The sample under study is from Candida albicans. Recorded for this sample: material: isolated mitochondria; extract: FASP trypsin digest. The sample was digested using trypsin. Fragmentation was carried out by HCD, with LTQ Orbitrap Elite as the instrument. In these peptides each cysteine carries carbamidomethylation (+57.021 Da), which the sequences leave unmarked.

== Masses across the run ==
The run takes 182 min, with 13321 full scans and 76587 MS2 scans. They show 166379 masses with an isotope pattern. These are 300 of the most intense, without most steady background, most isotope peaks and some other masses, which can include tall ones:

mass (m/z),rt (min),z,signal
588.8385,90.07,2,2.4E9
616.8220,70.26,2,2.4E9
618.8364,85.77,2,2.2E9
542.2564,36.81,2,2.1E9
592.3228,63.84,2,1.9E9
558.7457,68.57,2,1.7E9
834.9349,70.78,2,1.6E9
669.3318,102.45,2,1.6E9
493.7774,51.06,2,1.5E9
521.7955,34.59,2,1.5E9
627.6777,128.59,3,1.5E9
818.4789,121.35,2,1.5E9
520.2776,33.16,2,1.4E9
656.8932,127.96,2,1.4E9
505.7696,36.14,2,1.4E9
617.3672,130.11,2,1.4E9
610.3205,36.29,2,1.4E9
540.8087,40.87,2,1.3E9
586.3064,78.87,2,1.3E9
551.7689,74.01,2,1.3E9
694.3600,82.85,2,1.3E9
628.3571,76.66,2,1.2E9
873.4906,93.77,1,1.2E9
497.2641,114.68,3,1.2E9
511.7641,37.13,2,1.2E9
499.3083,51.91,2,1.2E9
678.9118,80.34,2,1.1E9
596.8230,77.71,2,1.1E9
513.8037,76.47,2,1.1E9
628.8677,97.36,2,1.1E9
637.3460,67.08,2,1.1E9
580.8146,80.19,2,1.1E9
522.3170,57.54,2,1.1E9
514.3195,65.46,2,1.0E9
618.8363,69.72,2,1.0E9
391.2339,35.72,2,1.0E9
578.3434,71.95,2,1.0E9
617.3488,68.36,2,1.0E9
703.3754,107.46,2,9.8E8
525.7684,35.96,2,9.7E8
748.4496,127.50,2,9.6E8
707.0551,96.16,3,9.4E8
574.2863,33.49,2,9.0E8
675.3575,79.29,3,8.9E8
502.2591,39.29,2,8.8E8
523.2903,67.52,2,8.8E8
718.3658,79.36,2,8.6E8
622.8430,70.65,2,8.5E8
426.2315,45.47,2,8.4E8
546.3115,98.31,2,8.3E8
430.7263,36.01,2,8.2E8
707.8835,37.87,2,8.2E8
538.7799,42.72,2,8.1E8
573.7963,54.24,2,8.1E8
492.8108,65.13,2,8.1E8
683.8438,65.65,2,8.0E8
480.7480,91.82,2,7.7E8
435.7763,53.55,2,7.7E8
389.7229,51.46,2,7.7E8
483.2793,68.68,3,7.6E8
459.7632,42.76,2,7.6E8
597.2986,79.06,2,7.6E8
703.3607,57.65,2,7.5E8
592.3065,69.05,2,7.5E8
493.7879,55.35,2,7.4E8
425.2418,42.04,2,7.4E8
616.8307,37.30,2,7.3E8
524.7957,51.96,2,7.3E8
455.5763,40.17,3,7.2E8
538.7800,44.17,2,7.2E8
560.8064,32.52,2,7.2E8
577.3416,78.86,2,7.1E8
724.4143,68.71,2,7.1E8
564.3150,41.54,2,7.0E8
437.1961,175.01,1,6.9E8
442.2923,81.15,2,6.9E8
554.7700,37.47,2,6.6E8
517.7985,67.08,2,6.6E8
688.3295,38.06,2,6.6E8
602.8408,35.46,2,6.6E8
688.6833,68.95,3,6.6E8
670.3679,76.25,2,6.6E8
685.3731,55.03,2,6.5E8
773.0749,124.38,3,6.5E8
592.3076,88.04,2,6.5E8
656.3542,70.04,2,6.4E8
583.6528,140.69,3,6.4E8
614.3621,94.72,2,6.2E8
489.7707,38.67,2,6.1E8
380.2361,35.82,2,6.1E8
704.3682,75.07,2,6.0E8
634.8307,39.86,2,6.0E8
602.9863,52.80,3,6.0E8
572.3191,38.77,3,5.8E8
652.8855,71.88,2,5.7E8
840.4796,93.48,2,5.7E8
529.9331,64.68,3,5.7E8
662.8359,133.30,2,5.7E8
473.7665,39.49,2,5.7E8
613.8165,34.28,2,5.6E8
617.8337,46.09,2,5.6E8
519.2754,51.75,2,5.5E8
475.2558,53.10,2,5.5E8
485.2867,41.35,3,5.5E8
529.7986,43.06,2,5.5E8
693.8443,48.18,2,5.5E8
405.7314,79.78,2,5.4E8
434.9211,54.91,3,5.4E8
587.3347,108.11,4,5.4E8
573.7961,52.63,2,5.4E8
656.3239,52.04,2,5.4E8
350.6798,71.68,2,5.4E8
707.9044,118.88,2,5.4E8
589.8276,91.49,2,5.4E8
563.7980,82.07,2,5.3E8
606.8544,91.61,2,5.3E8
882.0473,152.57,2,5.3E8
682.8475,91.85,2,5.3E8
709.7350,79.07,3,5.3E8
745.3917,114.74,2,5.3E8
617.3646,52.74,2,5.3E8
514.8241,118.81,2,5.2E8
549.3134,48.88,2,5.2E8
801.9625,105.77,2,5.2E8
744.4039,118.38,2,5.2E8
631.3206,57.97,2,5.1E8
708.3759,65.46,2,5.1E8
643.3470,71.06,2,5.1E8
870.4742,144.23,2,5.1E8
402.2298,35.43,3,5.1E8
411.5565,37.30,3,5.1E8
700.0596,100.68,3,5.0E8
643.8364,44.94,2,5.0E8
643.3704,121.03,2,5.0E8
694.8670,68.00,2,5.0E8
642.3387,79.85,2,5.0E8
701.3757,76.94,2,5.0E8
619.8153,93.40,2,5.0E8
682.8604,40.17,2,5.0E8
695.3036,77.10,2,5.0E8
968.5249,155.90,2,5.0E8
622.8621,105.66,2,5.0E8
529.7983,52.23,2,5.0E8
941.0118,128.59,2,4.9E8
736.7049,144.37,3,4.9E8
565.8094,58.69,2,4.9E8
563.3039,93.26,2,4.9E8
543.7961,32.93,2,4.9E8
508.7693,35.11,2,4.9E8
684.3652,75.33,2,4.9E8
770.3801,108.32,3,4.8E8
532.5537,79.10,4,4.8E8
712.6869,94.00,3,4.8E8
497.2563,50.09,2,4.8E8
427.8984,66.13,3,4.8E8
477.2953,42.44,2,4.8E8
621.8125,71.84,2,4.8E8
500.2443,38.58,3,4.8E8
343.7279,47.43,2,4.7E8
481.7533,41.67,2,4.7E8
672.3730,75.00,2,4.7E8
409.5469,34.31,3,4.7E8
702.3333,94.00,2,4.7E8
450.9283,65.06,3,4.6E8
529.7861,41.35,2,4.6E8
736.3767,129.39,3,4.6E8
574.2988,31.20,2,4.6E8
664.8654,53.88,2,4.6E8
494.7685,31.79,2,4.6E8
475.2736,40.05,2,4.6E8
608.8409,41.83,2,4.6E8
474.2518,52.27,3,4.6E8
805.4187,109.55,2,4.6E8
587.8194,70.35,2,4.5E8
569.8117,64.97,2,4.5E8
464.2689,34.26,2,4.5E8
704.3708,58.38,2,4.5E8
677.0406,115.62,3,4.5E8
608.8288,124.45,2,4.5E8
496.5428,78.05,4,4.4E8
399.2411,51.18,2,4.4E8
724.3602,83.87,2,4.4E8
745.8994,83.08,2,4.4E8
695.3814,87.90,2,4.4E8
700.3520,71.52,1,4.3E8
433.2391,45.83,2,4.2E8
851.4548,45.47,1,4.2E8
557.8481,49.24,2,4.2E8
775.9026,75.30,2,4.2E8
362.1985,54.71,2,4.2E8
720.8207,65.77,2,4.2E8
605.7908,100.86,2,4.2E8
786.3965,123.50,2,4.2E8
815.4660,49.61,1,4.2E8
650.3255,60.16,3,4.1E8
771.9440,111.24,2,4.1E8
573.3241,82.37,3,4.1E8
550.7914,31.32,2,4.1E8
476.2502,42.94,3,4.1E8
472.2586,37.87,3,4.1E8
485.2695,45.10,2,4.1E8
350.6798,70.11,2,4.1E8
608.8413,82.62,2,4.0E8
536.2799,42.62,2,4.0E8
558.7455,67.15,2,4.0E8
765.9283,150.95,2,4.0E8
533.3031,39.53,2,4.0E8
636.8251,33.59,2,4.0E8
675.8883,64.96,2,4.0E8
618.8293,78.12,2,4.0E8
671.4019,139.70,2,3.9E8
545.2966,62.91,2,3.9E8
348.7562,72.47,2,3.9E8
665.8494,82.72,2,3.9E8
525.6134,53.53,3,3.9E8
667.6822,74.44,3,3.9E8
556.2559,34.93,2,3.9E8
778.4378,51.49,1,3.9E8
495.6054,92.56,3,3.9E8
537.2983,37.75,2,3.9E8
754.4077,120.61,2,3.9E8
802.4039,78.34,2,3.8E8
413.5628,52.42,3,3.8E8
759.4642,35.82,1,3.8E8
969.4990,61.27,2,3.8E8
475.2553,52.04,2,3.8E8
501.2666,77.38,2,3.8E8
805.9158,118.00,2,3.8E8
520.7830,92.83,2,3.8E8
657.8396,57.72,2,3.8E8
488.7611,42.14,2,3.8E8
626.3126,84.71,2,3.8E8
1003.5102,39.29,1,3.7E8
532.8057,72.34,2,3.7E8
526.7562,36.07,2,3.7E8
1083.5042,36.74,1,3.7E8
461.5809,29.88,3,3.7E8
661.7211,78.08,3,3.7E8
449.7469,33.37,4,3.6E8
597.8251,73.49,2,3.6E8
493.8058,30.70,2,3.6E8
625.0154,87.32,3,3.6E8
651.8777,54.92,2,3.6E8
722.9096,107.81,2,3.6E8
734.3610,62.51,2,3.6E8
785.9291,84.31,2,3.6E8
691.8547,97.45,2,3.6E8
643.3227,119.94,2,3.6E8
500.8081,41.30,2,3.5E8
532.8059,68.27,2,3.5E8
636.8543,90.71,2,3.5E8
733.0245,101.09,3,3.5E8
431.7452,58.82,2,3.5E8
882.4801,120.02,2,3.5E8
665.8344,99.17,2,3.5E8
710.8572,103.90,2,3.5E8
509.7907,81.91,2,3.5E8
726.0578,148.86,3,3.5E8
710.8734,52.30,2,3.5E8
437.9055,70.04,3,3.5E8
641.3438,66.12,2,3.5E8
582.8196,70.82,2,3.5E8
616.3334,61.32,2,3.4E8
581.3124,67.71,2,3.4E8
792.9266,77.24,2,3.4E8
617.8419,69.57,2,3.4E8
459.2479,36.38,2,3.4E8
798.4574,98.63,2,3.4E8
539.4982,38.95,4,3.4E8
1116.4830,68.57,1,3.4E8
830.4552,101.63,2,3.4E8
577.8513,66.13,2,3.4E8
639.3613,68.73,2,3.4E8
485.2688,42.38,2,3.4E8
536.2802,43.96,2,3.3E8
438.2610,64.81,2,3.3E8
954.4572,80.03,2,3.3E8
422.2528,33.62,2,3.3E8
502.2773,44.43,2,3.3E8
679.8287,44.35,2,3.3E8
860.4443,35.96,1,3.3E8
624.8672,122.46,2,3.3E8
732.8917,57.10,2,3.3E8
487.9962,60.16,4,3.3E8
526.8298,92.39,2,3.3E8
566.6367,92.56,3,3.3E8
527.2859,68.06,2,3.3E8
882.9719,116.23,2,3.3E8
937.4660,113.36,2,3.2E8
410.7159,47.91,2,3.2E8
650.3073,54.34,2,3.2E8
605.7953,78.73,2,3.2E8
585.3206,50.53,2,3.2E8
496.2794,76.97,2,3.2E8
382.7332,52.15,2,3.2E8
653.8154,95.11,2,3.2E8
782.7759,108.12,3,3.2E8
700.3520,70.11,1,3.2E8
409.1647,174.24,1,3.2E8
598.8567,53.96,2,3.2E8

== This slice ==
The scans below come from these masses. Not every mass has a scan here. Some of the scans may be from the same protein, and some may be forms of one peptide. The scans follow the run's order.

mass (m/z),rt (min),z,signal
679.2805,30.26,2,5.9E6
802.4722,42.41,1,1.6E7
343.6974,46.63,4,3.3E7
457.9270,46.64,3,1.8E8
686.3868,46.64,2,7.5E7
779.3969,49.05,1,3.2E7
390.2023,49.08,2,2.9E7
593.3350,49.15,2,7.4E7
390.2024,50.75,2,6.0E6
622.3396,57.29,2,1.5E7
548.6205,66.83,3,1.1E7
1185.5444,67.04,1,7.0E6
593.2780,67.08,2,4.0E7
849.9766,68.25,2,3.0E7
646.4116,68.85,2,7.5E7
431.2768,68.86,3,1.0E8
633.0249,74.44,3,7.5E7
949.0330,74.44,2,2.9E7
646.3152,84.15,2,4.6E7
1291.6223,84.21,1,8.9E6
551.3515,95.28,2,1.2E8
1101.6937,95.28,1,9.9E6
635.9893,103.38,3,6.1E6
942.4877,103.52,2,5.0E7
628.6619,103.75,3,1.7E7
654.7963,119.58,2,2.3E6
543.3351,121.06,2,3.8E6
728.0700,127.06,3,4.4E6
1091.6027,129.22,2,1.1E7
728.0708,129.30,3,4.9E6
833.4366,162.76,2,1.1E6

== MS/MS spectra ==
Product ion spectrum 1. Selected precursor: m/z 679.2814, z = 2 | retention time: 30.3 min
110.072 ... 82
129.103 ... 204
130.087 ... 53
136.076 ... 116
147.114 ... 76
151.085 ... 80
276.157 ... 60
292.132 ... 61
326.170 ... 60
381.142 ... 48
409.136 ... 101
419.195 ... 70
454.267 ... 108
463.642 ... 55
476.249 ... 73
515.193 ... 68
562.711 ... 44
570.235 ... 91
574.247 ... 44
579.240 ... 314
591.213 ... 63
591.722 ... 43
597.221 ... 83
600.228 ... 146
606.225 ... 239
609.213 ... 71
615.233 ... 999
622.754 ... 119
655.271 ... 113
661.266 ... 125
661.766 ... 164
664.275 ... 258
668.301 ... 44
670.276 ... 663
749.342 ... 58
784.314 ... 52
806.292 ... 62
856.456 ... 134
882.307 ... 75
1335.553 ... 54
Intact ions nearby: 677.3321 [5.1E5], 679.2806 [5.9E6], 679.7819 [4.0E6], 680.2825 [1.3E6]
Fragment assignments: no assignments
Suggested sequence: unassigned

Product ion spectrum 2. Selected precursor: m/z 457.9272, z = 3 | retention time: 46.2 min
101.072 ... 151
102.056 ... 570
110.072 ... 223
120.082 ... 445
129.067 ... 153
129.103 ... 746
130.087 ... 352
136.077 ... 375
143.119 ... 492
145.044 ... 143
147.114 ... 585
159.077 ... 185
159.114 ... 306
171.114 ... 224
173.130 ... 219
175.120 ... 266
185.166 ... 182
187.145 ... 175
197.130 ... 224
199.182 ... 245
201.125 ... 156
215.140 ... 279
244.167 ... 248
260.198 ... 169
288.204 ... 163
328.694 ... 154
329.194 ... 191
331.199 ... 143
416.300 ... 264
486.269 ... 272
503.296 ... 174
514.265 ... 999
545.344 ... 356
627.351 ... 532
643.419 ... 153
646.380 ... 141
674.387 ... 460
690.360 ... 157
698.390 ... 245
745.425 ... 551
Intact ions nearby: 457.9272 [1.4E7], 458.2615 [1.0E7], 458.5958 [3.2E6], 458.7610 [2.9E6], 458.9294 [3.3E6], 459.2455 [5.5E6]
Fragment assignments: 514.265: b4 | 129.103: y1-H2O | 147.114: y1 | 102.056: imm(E) | 745.425: y6 | 627.351: b5 | 674.387: y5 | 545.344: y4 | 130.087: y1-NH3 | 486.269: a4 | 416.300: y3 | 698.390: b6 | 328.694: y5-H2O^2+
Suggested sequence: IRDELAEELRK
Confidence in the match: 0.99

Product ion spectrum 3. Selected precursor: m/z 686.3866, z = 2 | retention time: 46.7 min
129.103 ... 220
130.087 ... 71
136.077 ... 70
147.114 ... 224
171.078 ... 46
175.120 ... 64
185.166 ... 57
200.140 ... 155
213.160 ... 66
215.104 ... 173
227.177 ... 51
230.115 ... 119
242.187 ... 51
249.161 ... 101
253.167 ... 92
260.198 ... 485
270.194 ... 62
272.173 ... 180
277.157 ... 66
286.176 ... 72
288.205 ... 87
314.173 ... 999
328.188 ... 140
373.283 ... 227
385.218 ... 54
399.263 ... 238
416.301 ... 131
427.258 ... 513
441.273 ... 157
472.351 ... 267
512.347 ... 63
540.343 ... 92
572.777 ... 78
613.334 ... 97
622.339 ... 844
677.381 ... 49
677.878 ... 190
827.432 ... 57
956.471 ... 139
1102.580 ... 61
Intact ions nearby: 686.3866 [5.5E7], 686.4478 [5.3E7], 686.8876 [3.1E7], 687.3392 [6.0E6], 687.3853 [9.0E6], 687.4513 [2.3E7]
Fragment assignments: 314.173: int(ELA) | 147.114: y1 | 129.103: y1-H2O | 677.878: parent-NH3^2+ | 956.471: b8 | 416.301: y3 | 613.334: b10^2+ | 253.167: b2-NH3 | 130.087: y1-NH3 | 270.194: b2 | 1102.580: y9 | 827.432: b7 | 385.218: b3 | 677.381: parent-H2O^2+
Suggested sequence: IRDELAEELRK
Confidence in the match: 0.98

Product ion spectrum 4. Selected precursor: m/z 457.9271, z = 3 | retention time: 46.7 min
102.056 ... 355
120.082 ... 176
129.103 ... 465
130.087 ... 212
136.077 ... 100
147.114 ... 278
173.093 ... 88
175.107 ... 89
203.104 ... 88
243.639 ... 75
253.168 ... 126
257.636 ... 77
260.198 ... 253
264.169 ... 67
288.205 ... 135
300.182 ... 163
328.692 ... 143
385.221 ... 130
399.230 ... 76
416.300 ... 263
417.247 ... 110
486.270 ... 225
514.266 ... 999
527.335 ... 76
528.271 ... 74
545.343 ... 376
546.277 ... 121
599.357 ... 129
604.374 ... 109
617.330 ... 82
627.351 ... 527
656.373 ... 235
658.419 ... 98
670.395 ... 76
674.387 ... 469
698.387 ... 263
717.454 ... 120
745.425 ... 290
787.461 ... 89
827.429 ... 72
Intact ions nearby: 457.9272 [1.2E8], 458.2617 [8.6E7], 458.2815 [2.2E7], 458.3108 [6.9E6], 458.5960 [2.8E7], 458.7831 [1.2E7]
The same precursor as scan 2. The peaks in common include that scan's b4, b5, b6, y1, y3, y4, y5 and y6.
Fragment assignments: 514.266: b4 | 627.351: b5 | 674.387: y5 | 129.103: y1-H2O | 545.343: y4 | 102.056: imm(E) | 745.425: y6 | 147.114: y1 | 416.300: y3 | 698.387: b6 | 656.373: y5-H2O | 486.270: a4 | 130.087: y1-NH3 | 328.692: y5-H2O^2+ | 385.221: b3 | 599.357: a5 | 253.168: b2-NH3 | 257.636: b4^2+ | 527.335: y4-H2O | 670.395: a6 | 827.429: b7 | 264.169: y4-H2O^2+
Suggested sequence: IRDELAEELRK
Confidence in the match: 0.99

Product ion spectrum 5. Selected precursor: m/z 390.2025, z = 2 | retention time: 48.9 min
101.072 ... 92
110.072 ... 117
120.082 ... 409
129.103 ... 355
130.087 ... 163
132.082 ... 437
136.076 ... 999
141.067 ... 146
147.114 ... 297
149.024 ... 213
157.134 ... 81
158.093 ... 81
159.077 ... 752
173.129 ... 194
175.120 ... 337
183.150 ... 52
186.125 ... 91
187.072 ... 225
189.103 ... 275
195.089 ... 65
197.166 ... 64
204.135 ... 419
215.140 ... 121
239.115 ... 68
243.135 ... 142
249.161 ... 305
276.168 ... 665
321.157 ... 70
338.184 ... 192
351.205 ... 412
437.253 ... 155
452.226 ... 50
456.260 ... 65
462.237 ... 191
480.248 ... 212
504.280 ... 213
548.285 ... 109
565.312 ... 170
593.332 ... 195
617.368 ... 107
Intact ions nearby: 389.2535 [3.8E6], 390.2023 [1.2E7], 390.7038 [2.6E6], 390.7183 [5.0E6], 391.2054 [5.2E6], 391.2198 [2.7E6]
Fragment assignments: 159.077: a2 | 204.135: y2 | 351.205: y3 | 120.082: imm(F) | 129.103: y1-H2O | 147.114: y1 | 187.072: b2 | 480.248: y4 | 593.332: y5 | 462.237: y4-H2O | 130.087: y1-NH3 | 186.125: y2-H2O
Suggested sequence: DALEFGK
Confidence in the match: 0.99

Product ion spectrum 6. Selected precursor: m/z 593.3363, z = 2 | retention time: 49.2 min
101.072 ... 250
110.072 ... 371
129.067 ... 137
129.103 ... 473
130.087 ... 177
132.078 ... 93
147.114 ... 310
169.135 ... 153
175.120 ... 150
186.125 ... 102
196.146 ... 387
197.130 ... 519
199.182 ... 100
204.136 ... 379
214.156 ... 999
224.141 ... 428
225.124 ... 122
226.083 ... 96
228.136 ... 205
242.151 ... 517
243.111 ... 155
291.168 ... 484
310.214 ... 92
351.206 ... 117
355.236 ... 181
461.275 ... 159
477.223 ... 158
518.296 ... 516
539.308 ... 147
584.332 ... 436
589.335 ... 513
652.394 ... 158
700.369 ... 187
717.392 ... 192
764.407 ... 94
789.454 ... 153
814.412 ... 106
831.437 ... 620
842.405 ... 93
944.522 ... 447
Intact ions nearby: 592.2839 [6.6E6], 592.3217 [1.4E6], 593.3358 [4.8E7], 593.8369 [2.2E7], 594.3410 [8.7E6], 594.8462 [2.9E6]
Fragment assignments: 214.156: a2 | 831.437: y9 | 242.151: b2 | 518.296: y6 | 589.335: y7 | 291.168: y3 | 129.103: y1-H2O | 944.522: y10 | 584.332: parent-H2O^2+ | 224.141: b2-H2O | 204.136: y2 | 147.114: y1 | 101.072: a1 | 228.136: int(IN) | 717.392: y8 | 700.369: y8-NH3 | 355.236: b3 | 130.087: y1-NH3 | 461.275: y5 | 243.111: int(NQ) | 129.067: int(AG) | 225.124: b2-NH3 | 814.412: y9-NH3 | 186.125: y2-H2O | 764.407: b8-H2O
Suggested sequence: QLINQAGGLSGK
Confidence in the match: 0.99

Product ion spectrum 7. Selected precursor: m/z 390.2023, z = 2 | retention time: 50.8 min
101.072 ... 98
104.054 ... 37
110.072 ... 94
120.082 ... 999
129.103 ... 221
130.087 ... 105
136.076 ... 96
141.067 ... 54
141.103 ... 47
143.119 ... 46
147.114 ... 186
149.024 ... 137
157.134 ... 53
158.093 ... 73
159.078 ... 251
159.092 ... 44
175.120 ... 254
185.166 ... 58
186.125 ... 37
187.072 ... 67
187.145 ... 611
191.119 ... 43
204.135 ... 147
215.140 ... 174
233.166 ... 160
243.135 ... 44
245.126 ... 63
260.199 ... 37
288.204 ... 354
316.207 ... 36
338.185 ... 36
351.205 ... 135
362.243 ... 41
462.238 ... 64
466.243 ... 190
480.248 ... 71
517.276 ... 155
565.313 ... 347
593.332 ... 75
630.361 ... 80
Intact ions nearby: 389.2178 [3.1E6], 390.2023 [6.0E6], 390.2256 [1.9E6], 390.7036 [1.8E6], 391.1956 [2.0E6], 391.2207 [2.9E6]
Same precursor as scan 5, but 2 min later. Shared peaks include scan 5's b2, y1, y2, y3, y4 and y5.
Fragment assignments: 120.082: imm(F) | 159.078: a2 | 129.103: y1-H2O | 147.114: y1 | 204.135: y2 | 351.205: y3 | 130.087: y1-NH3 | 593.332: y5 | 480.248: y4 | 187.072: b2 | 462.238: y4-H2O | 186.125: y2-H2O
Suggested sequence: DALEFGK
Confidence in the match: 0.99

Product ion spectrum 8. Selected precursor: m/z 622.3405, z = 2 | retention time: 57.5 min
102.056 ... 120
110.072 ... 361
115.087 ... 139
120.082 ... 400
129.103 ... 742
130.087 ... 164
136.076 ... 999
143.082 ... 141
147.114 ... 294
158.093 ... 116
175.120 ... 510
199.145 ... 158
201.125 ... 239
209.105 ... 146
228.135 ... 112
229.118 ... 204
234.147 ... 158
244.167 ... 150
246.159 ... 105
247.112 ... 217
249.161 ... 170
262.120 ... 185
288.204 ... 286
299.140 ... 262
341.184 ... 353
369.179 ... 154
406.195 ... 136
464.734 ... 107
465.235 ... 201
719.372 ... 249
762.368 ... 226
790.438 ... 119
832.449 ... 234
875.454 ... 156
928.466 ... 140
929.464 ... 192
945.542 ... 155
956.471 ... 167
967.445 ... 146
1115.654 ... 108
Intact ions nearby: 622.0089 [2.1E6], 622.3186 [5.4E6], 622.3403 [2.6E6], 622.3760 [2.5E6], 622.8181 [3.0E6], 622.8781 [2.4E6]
Fragment assignments: 175.120: y1 | 341.184: b6-NH3^2+ | 288.204: y2 | 956.471: b8 | 102.056: imm(E) | 158.093: y1-NH3
Suggested sequence: IRDELAEELR
Confidence in the match: 0.60
Competing matches: none of these (0.40)

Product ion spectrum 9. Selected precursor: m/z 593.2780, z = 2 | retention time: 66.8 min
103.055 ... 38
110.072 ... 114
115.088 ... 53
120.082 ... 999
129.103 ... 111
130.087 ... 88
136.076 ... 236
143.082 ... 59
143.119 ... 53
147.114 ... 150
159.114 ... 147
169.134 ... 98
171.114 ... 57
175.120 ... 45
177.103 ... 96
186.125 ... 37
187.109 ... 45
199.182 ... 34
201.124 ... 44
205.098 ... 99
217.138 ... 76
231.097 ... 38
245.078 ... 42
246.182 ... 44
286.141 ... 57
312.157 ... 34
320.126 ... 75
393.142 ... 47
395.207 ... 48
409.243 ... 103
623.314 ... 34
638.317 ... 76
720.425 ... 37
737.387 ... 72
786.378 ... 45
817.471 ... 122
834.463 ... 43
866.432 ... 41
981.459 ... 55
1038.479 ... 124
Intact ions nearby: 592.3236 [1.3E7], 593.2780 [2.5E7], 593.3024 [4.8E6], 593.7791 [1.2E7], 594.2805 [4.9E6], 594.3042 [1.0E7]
Fragment assignments: 120.082: imm(F) | 136.076: imm(Y) | 147.114: y1 | 1038.479: y9 | 129.103: y1-H2O | 409.243: y3 | 205.098: b2 | 177.103: a2 | 130.087: y1-NH3 | 638.317: y5 | 320.126: b3 | 737.387: y6 | 981.459: y8 | 393.142: int(NDY) | 246.182: y2 | 245.078: int(DE) | 866.432: y7
Suggested sequence: FGDEVNDYVK
Confidence in the match: 0.99

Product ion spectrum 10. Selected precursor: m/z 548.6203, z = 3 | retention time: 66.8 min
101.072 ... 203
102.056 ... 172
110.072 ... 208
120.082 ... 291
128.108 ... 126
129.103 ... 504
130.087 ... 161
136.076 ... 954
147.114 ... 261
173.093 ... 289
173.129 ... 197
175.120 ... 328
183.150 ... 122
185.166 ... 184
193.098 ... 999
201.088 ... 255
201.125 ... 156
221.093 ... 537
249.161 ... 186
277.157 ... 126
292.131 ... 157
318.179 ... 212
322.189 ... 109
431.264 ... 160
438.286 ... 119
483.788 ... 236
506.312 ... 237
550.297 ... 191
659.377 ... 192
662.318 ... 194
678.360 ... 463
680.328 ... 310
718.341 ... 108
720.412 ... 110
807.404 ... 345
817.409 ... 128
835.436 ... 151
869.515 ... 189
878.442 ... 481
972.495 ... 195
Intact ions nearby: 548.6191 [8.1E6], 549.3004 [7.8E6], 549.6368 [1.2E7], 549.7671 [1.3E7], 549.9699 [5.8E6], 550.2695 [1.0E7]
Fragment assignments: 175.120: y1 | 120.082: imm(F) | 110.072: imm(H) | 101.072: imm(Q) | 173.129: a2 | 972.495: y8 | 102.056: imm(E) | 201.125: b2 | 835.436: y7 | 720.412: y6
Suggested sequence: VTTEQIHDTSFPIR
Confidence in the match: 0.90

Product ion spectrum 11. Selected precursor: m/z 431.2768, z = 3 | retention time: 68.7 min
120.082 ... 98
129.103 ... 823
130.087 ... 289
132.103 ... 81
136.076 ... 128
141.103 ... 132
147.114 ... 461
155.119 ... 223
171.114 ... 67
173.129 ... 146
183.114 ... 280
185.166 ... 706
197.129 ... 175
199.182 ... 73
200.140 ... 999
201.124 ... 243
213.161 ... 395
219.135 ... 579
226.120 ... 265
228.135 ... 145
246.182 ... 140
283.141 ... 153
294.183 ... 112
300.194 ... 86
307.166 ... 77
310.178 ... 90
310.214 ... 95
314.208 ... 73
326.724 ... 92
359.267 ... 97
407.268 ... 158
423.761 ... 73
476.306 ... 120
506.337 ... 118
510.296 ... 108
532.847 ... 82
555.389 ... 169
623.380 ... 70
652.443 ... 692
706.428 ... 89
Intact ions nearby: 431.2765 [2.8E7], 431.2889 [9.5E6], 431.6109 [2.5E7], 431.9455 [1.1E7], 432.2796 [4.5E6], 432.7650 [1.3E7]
Fragment assignments: 200.140: a2 | 129.103: y1-H2O | 652.443: y6 | 147.114: y1 | 130.087: y1-NH3 | 555.389: y5 | 407.268: int(PPVL) | 228.135: b2 | 246.182: y2 | 476.306: y9^2+ | 506.337: int(PPVLV) | 294.183: int(PPV) | 359.267: y3 | 310.214: int(PVL) | 326.724: y6^2+ | 532.847: y10^2+
Suggested sequence: NLLGNKPPVLVK
Confidence in the match: 0.99

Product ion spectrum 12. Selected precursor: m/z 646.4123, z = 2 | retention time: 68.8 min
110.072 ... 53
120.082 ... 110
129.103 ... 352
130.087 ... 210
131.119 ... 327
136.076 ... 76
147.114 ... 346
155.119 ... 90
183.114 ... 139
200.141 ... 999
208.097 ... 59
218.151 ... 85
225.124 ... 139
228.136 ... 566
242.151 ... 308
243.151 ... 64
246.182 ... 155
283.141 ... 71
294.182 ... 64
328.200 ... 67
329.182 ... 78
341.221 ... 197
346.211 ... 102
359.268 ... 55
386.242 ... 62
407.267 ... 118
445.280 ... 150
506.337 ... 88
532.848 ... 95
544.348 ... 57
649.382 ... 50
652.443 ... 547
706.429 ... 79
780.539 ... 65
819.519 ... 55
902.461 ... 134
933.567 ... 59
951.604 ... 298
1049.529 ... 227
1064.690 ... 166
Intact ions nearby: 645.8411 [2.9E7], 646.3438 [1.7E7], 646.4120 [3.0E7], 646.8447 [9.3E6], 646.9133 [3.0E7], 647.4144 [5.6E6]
Same neutral mass as scan 11, at another charge and at about the same time. Shared peaks include scan 11's b2, y1, y2, y3, y6 and y10^2+.
Fragment assignments: 200.141: a2 | 228.136: b2 | 652.443: y6 | 129.103: y1-H2O | 147.114: y1 | 951.604: y9 | 130.087: y1-NH3 | 341.221: b3 | 1064.690: y10 | 246.182: y2 | 407.267: int(PPVL) | 532.848: y10^2+ | 506.337: int(PPVLV) | 780.539: y7 | 294.182: int(PPV) | 359.268: y3
Suggested sequence: NLLGNKPPVLVK
Confidence in the match: 0.99
Probable co-eluting peptide: IQFGGDEVVQAK, 2+, precursor 645.84. Ions: 218.151: y2 | 242.151: b2 | 346.211: y3 | 445.280: y4 | 544.348: y5 | 902.461: y9 | 1049.529: y10

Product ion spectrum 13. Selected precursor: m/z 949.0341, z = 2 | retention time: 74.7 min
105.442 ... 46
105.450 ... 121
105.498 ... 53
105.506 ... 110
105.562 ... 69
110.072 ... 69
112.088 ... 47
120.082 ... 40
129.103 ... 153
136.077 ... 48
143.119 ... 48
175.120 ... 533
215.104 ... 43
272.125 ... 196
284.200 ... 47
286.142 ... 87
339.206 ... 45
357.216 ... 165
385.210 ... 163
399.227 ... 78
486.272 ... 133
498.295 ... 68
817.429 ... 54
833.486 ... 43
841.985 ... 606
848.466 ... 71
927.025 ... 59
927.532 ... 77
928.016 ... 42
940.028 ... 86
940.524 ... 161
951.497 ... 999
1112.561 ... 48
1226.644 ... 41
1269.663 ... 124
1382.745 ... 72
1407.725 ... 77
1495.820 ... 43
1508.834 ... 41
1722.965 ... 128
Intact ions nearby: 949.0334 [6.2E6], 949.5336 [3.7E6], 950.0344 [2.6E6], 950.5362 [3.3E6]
Fragment assignments: 841.985: y15^2+ | 175.120: y1 | 272.125: b3 | 357.216: a4 | 385.210: b4 | 940.524: parent-NH3^2+ | 486.272: y4 | 1269.663: y11-NH3 | 286.142: int(DGI) | 940.028: parent-H2O^2+ | 399.227: int(DGII) | 1382.745: y12-NH3 | 498.295: b5 | 112.088: imm(R-NH3) | 284.200: int(GII) | 1495.820: y13-NH3 | 215.104: b2
Suggested sequence: VDGIIISNTTIQRPVDR
Confidence in the match: 0.90

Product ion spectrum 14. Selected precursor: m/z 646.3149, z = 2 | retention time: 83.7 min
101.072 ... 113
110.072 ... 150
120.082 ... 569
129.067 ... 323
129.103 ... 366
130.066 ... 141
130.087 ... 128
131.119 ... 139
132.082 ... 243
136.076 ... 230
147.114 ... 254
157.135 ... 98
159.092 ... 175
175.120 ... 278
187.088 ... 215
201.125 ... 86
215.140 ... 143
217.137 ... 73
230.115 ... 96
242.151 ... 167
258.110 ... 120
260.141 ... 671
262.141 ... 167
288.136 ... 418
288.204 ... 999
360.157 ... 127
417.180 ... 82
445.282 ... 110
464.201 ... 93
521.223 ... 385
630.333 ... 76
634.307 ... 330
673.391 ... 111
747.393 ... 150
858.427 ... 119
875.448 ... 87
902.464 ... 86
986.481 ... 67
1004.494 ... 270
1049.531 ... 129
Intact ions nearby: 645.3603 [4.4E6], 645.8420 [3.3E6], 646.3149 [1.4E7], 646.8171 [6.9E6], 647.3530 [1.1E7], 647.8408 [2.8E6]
Fragment assignments: 260.141: a2 | 288.136: b2 | 521.223: y5 | 129.103: y1-H2O | 634.307: y6 | 1004.494: y9 | 147.114: y1 | 159.092: imm(W) | 262.141: y2 | 747.393: y7 | 130.087: y1-NH3 | 858.427: y8-NH3 | 101.072: imm(Q) | 464.201: y4 | 875.448: y8 | 417.180: b3 | 986.481: y9-H2O
Suggested sequence: TWEQIIGSDDK
Confidence in the match: 0.99

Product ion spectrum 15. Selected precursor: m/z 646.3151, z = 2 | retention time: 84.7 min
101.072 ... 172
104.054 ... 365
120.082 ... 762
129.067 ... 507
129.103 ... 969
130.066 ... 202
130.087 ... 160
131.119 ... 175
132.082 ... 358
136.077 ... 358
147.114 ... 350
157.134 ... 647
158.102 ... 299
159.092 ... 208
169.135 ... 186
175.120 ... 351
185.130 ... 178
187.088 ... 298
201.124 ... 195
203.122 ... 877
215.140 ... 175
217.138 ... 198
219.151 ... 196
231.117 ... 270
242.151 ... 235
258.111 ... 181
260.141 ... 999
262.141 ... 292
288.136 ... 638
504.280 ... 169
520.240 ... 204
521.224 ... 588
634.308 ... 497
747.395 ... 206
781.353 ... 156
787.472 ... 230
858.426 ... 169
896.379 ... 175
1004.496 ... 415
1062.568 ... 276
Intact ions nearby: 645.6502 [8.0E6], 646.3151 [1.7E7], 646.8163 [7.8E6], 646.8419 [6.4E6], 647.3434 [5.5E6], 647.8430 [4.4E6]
The same precursor as scan 14. The peaks in common include that scan's b2, y1, y2, y5, y6, y7 and y9.
Fragment assignments: 260.141: a2 | 129.103: y1-H2O | 288.136: b2 | 521.224: y5 | 634.308: y6 | 1004.496: y9 | 147.114: y1 | 262.141: y2 | 159.092: imm(W) | 747.395: y7 | 101.072: imm(Q) | 858.426: y8-NH3 | 130.087: y1-NH3
Suggested sequence: TWEQIIGSDDK
Confidence in the match: 0.99

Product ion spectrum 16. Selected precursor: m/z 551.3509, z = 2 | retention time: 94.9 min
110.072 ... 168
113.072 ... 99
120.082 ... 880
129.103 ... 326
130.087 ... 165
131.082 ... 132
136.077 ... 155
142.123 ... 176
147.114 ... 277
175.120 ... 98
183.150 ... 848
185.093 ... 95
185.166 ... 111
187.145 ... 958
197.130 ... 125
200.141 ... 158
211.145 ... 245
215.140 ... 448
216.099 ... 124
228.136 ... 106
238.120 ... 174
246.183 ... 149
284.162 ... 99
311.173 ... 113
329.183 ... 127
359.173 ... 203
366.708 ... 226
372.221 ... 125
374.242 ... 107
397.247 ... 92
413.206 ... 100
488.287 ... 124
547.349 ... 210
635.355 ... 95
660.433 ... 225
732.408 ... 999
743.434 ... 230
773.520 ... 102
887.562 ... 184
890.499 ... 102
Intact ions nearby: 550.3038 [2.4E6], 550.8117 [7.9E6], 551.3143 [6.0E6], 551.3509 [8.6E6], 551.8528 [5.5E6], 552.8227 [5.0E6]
Fragment assignments: 187.145: a2 | 215.140: b2 | 129.103: y1-H2O | 147.114: y1 | 660.433: y6 | 547.349: y5 | 887.562: y8 | 130.087: y1-NH3 | 246.183: y2 | 329.183: b3 | 197.130: b2-H2O | 311.173: b3-H2O | 773.520: y7
Suggested sequence: LTNLLTTVVK
Confidence in the match: 0.99
Probable co-eluting peptide: GTPLPFNLGGK, 2+, precursor 550.81. Ions: 374.242: y4 | 488.287: y5 | 635.355: y6 | 732.408: y7

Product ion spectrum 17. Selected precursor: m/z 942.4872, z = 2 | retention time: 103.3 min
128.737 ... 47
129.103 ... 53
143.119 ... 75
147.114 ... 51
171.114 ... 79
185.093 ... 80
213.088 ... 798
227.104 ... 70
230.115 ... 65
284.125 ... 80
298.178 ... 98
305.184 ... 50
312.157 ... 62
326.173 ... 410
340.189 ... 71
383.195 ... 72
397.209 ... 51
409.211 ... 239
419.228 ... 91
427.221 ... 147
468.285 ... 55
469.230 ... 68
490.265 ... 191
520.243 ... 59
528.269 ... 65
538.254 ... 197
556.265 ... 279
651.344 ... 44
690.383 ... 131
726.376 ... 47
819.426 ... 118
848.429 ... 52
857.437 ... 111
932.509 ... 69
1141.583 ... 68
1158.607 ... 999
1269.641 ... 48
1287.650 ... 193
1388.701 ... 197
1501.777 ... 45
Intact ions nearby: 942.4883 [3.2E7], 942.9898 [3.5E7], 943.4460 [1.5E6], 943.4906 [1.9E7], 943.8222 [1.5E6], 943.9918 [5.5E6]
Fragment assignments: 1158.607: y11 | 213.088: int(PD) | 326.173: int(PDL) | 556.265: int(PDLTE) | 1388.701: y13 | 1287.650: y12 | 490.265: y5 | 427.221: int(PDLT) | 690.383: y7 | 819.426: y8 | 857.437: y16^2+ | 419.228: y4 | 185.093: int(PD-CO) | 284.125: int(APD) | 171.114: b2 | 143.119: a2 | 383.195: b4 | 340.189: int(PEI) | 227.104: int(EP) | 932.509: y9 | 469.230: int(EPEI) | 1141.583: y11-NH3 | 129.103: y1-H2O | 848.429: y16-H2O^2+ | 397.209: int(APDL) | 147.114: y1 | 305.184: y3 | 1269.641: y12-H2O | 726.376: b7 | 1501.777: y14
Suggested sequence: VAPDLTEPEIESIANSAK
Confidence in the match: 0.99

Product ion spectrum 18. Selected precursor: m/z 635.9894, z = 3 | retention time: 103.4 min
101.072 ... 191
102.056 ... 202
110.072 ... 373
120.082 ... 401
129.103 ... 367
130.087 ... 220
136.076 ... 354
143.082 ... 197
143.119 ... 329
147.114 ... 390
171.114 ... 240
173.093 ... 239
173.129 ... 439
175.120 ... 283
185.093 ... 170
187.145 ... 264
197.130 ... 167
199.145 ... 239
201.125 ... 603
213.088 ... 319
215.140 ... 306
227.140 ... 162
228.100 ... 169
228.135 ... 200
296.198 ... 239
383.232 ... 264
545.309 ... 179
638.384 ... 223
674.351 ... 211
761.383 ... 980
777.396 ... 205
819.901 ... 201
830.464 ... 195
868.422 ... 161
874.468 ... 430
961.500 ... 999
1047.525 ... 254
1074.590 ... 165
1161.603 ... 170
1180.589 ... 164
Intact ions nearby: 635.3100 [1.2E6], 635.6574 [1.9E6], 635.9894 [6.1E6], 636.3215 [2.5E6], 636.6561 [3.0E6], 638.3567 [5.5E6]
Fragment assignments: 201.125: y2-NH3 | 147.114: y1 | 129.103: y1-H2O | 143.119: a2 | 171.114: b2 | 130.087: y1-NH3 | 102.056: imm(E) | 819.901: y15^2+ | 1180.589: y11 | 868.422: y16^2+
Suggested sequence: VAPDLTEPEIESIANSAK with a sodium ion in place of a proton (+21.982 Da) (unlocalised)
Confidence in the match: 0.40
Competing matches: none of these (0.60)

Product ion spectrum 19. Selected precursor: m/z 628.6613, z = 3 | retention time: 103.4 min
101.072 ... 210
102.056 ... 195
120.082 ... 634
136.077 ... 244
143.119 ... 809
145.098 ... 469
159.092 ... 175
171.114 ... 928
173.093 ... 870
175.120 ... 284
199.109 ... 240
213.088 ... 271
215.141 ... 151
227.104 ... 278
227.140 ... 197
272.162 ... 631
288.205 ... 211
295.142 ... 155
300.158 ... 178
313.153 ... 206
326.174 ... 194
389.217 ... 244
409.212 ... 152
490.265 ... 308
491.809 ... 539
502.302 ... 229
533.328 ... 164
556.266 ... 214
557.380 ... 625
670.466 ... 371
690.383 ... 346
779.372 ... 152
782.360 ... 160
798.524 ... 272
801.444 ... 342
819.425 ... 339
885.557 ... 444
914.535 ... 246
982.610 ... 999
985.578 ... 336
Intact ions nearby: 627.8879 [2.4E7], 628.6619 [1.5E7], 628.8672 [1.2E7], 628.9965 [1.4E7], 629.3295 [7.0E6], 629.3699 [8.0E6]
Same neutral mass as scan 17, at another charge and at about the same time. Shared peaks include that scan's b2, y5, y7 and y8.
Fragment assignments: 171.114: b2 | 143.119: a2 | 690.383: y7 | 819.425: y8 | 490.265: y5 | 102.056: imm(E)
Suggested sequence: VAPDLTEPEIESIANSAK
Confidence in the match: 0.60
Competing matches: none of these (0.40)

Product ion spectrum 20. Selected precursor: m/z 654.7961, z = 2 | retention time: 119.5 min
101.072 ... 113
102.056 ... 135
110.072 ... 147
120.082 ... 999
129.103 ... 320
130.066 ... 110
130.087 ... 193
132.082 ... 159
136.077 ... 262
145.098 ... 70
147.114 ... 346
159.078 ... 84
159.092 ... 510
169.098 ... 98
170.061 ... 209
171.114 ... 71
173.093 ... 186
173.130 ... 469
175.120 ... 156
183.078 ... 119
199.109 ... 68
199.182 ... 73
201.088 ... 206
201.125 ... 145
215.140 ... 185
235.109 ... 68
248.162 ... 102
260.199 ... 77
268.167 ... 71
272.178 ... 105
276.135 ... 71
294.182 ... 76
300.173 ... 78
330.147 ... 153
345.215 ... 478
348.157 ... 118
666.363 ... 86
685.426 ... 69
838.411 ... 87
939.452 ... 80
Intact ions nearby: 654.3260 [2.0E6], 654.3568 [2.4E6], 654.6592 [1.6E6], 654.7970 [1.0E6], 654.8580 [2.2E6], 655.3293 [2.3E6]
Fragment assignments: 120.082: imm(F) | 159.092: imm(W) | 147.114: y1 | 129.103: y1-H2O | 136.077: imm(Y) | 130.087: y1-NH3 | 102.056: imm(E) | 260.199: y2
Suggested sequence: WCDEYFFIK selected as M+1
Confidence in the match: 0.35
Competing matches: none of these (0.65)

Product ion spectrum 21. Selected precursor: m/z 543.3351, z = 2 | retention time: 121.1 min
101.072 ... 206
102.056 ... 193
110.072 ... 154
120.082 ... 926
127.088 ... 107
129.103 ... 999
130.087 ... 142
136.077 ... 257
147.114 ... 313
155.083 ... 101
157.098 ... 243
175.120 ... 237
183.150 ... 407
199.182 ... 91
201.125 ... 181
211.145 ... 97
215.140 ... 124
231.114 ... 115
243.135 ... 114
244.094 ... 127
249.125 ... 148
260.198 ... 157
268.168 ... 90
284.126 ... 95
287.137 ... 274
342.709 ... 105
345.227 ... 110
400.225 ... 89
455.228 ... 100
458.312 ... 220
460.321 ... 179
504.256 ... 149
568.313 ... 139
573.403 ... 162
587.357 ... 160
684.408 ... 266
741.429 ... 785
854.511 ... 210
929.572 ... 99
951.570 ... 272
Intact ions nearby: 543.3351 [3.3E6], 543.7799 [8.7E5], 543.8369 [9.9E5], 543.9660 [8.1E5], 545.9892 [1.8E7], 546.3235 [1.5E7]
Fragment assignments: 129.103: a2 | 147.114: y1 | 157.098: b2 | 102.056: imm(E) | 573.403: y5 | 260.198: y2 | 130.087: y1-NH3 | 929.572: y8
Suggested sequence: GVENIISLIK
Confidence in the match: 0.99

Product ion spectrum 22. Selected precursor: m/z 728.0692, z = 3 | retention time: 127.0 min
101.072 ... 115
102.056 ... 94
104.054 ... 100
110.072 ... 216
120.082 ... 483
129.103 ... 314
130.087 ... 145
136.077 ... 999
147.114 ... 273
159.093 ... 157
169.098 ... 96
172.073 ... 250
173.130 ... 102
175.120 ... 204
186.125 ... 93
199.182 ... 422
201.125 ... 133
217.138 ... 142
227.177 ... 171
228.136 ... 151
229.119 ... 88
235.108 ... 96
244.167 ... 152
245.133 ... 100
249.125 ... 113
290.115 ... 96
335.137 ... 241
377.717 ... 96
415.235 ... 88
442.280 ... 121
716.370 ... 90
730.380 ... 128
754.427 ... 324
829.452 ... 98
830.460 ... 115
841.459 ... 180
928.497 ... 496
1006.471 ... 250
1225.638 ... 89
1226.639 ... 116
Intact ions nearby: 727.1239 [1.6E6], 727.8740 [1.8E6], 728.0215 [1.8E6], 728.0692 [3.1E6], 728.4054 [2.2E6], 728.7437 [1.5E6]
Fragment assignments: 136.077: imm(Y) | 928.497: y9 | 754.427: y7 | 175.120: y1 | 841.459: y8 | 442.280: y4 | 829.452: b8 | 377.717: y7^2+ | 716.370: b7
Suggested sequence: LGPYADVLVINVSSPNTPGLR
Confidence in the match: 0.90

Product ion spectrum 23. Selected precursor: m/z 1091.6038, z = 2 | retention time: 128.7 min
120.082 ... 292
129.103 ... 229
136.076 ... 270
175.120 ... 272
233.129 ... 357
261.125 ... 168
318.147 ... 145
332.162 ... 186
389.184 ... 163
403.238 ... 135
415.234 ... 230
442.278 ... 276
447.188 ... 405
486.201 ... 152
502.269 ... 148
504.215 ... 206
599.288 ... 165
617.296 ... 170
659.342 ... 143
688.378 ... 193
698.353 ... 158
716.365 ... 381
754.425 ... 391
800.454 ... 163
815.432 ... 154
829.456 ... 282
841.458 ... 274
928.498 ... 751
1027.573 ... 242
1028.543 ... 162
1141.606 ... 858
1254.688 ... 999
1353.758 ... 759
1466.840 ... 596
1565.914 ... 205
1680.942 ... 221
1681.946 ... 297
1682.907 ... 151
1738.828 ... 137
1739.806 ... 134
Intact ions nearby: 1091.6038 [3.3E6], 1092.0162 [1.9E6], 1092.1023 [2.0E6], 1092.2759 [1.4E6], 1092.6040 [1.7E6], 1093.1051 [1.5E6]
The same neutral mass as scan 22, in a different charge state, but 2 min later. Recurring here: scan 22's b7, b8, y1, y4, y7, y8 and y9.
Fragment assignments: 1254.688: y12 | 1141.606: y11 | 1353.758: y13 | 928.498: y9 | 1466.840: y14 | 447.188: int(PYAD) | 754.425: y7 | 716.365: b7 | 233.129: int(PY-CO) | 1681.946: y16 isotope | 829.456: b8 | 442.278: y4 | 841.458: y8 | 175.120: y1 | 136.076: imm(Y) | 1680.942: y16 | 1565.914: y15 | 332.162: int(PYA) | 617.296: b6 | 261.125: int(PY) | 599.288: b6-H2O | 389.184: int(GPYA) | 698.353: b7-H2O | 502.269: b5 | 318.147: int(GPY) | 659.342: int(PYADVL)
Suggested sequence: LGPYADVLVINVSSPNTPGLR
Confidence in the match: 0.99

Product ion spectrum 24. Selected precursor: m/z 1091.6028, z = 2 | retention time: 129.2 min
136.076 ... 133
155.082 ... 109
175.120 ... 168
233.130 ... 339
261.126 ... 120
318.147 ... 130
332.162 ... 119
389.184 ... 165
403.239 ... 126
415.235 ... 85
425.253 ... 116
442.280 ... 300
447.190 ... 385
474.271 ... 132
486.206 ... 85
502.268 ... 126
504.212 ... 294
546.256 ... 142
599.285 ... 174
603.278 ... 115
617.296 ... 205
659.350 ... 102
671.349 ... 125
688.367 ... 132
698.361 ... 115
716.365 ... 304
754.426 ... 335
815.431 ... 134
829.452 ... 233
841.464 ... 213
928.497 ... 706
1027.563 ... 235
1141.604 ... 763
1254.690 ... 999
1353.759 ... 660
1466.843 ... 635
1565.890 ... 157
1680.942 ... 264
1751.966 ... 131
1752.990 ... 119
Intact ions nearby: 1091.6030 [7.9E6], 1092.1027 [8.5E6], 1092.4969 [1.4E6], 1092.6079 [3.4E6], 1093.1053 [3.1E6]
Same precursor as scan 23. Shared peaks include that scan's y7, y8, y9, y11, y12, y13, y14 and y16.
Fragment assignments: 1254.690: y12 | 1141.604: y11 | 928.497: y9 | 1353.759: y13 | 1466.843: y14 | 447.190: int(PYAD) | 233.130: int(PY-CO) | 754.426: y7 | 716.365: b7 | 442.280: y4 | 1680.942: y16 | 1027.563: y10 | 829.452: b8 | 841.464: y8 | 617.296: b6 | 599.285: b6-H2O | 175.120: y1 | 389.184: int(GPYA) | 546.256: int(PYADV) | 136.076: imm(Y) | 688.367: a7 | 474.271: a5 | 1751.966: y17 | 318.147: int(GPY) | 502.268: b5 | 261.126: int(PY) | 332.162: int(PYA) | 425.253: y4-NH3 | 698.361: b7-H2O | 155.082: int(GP)
Suggested sequence: LGPYADVLVINVSSPNTPGLR
Confidence in the match: 0.99

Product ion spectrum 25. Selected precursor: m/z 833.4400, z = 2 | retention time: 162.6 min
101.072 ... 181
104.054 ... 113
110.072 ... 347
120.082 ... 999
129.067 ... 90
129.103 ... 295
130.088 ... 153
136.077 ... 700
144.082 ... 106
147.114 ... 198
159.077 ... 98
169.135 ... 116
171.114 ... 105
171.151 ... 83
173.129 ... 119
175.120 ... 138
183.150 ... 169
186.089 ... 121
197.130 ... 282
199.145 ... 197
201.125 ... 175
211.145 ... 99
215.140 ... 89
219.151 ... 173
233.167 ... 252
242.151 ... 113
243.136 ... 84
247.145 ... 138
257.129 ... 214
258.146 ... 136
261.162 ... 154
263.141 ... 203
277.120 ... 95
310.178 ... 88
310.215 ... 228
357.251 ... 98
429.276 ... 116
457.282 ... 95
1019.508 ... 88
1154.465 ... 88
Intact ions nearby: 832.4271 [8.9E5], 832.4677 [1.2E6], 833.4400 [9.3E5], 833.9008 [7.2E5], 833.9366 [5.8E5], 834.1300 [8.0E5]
Fragment assignments: no assignments
Suggested sequence: unknown

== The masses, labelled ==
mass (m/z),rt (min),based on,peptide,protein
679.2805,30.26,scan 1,not assigned,-
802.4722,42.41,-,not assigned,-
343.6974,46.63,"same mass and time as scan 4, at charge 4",IRDELAEELRK,URA9
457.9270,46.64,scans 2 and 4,IRDELAEELRK,URA9
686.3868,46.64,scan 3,IRDELAEELRK,URA9
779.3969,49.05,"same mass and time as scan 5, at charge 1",DALEFGK,URA9
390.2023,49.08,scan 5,DALEFGK,URA9
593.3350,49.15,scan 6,QLINQAGGLSGK,URA9
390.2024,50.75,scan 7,DALEFGK,URA9
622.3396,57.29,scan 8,IRDELAEELR (uncertain),"URA9, if the peptide is right"
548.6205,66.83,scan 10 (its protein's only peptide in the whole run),VTTEQIHDTSFPIR,HEM13 (rests on one peptide)
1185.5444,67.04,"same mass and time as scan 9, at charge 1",FGDEVNDYVK,URA9
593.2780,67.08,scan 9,FGDEVNDYVK,URA9
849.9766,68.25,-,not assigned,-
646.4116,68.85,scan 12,NLLGNKPPVLVK,URA9
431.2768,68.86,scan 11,NLLGNKPPVLVK,URA9
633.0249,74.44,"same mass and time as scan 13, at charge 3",VDGIIISNTTIQRPVDR,URA9
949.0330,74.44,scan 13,VDGIIISNTTIQRPVDR,URA9
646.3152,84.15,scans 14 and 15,TWEQIIGSDDK,URA9
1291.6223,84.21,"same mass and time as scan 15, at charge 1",TWEQIIGSDDK,URA9
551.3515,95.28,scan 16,LTNLLTTVVK,URA9
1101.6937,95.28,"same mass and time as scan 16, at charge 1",LTNLLTTVVK,URA9
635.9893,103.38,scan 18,VAPDLTEPEIESIANSAK with a sodium ion in place of a proton (+21.982 Da) (unlocalised) (only a guess),"URA9, if the peptide is right"
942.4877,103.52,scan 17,VAPDLTEPEIESIANSAK,URA9
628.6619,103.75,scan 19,VAPDLTEPEIESIANSAK (uncertain),"URA9, if the peptide is right"
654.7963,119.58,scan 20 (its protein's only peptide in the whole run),WCDEYFFIK selected as M+1 (only a guess),"HEM13, if the peptide is right (rests on one peptide)"
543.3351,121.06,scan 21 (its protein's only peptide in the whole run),GVENIISLIK,Leucine-rich repeat-containing protein (A0A1D8PTY3) (rests on one peptide)
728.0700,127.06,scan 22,LGPYADVLVINVSSPNTPGLR,URA9
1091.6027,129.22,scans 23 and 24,LGPYADVLVINVSSPNTPGLR,URA9
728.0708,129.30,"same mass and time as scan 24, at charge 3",LGPYADVLVINVSSPNTPGLR,URA9
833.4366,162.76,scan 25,not assigned,-

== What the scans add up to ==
- Scans 2, 3, 4, 5, 6, 7, 9, 11, 12, 13, 14, 15, 16, 17, 22, 23 and 24: 10 peptides of Dihydroorotate dehydrogenase (quinone), mitochondrial (URA9, Q874I4). These scans cover residues 230-239, 244-264, 272-281, 289-318, 322-338, 345-356, 391-397, 420-430 and 434-444 of its 444 residues. Scans 8, 18 and 19 may belong here too.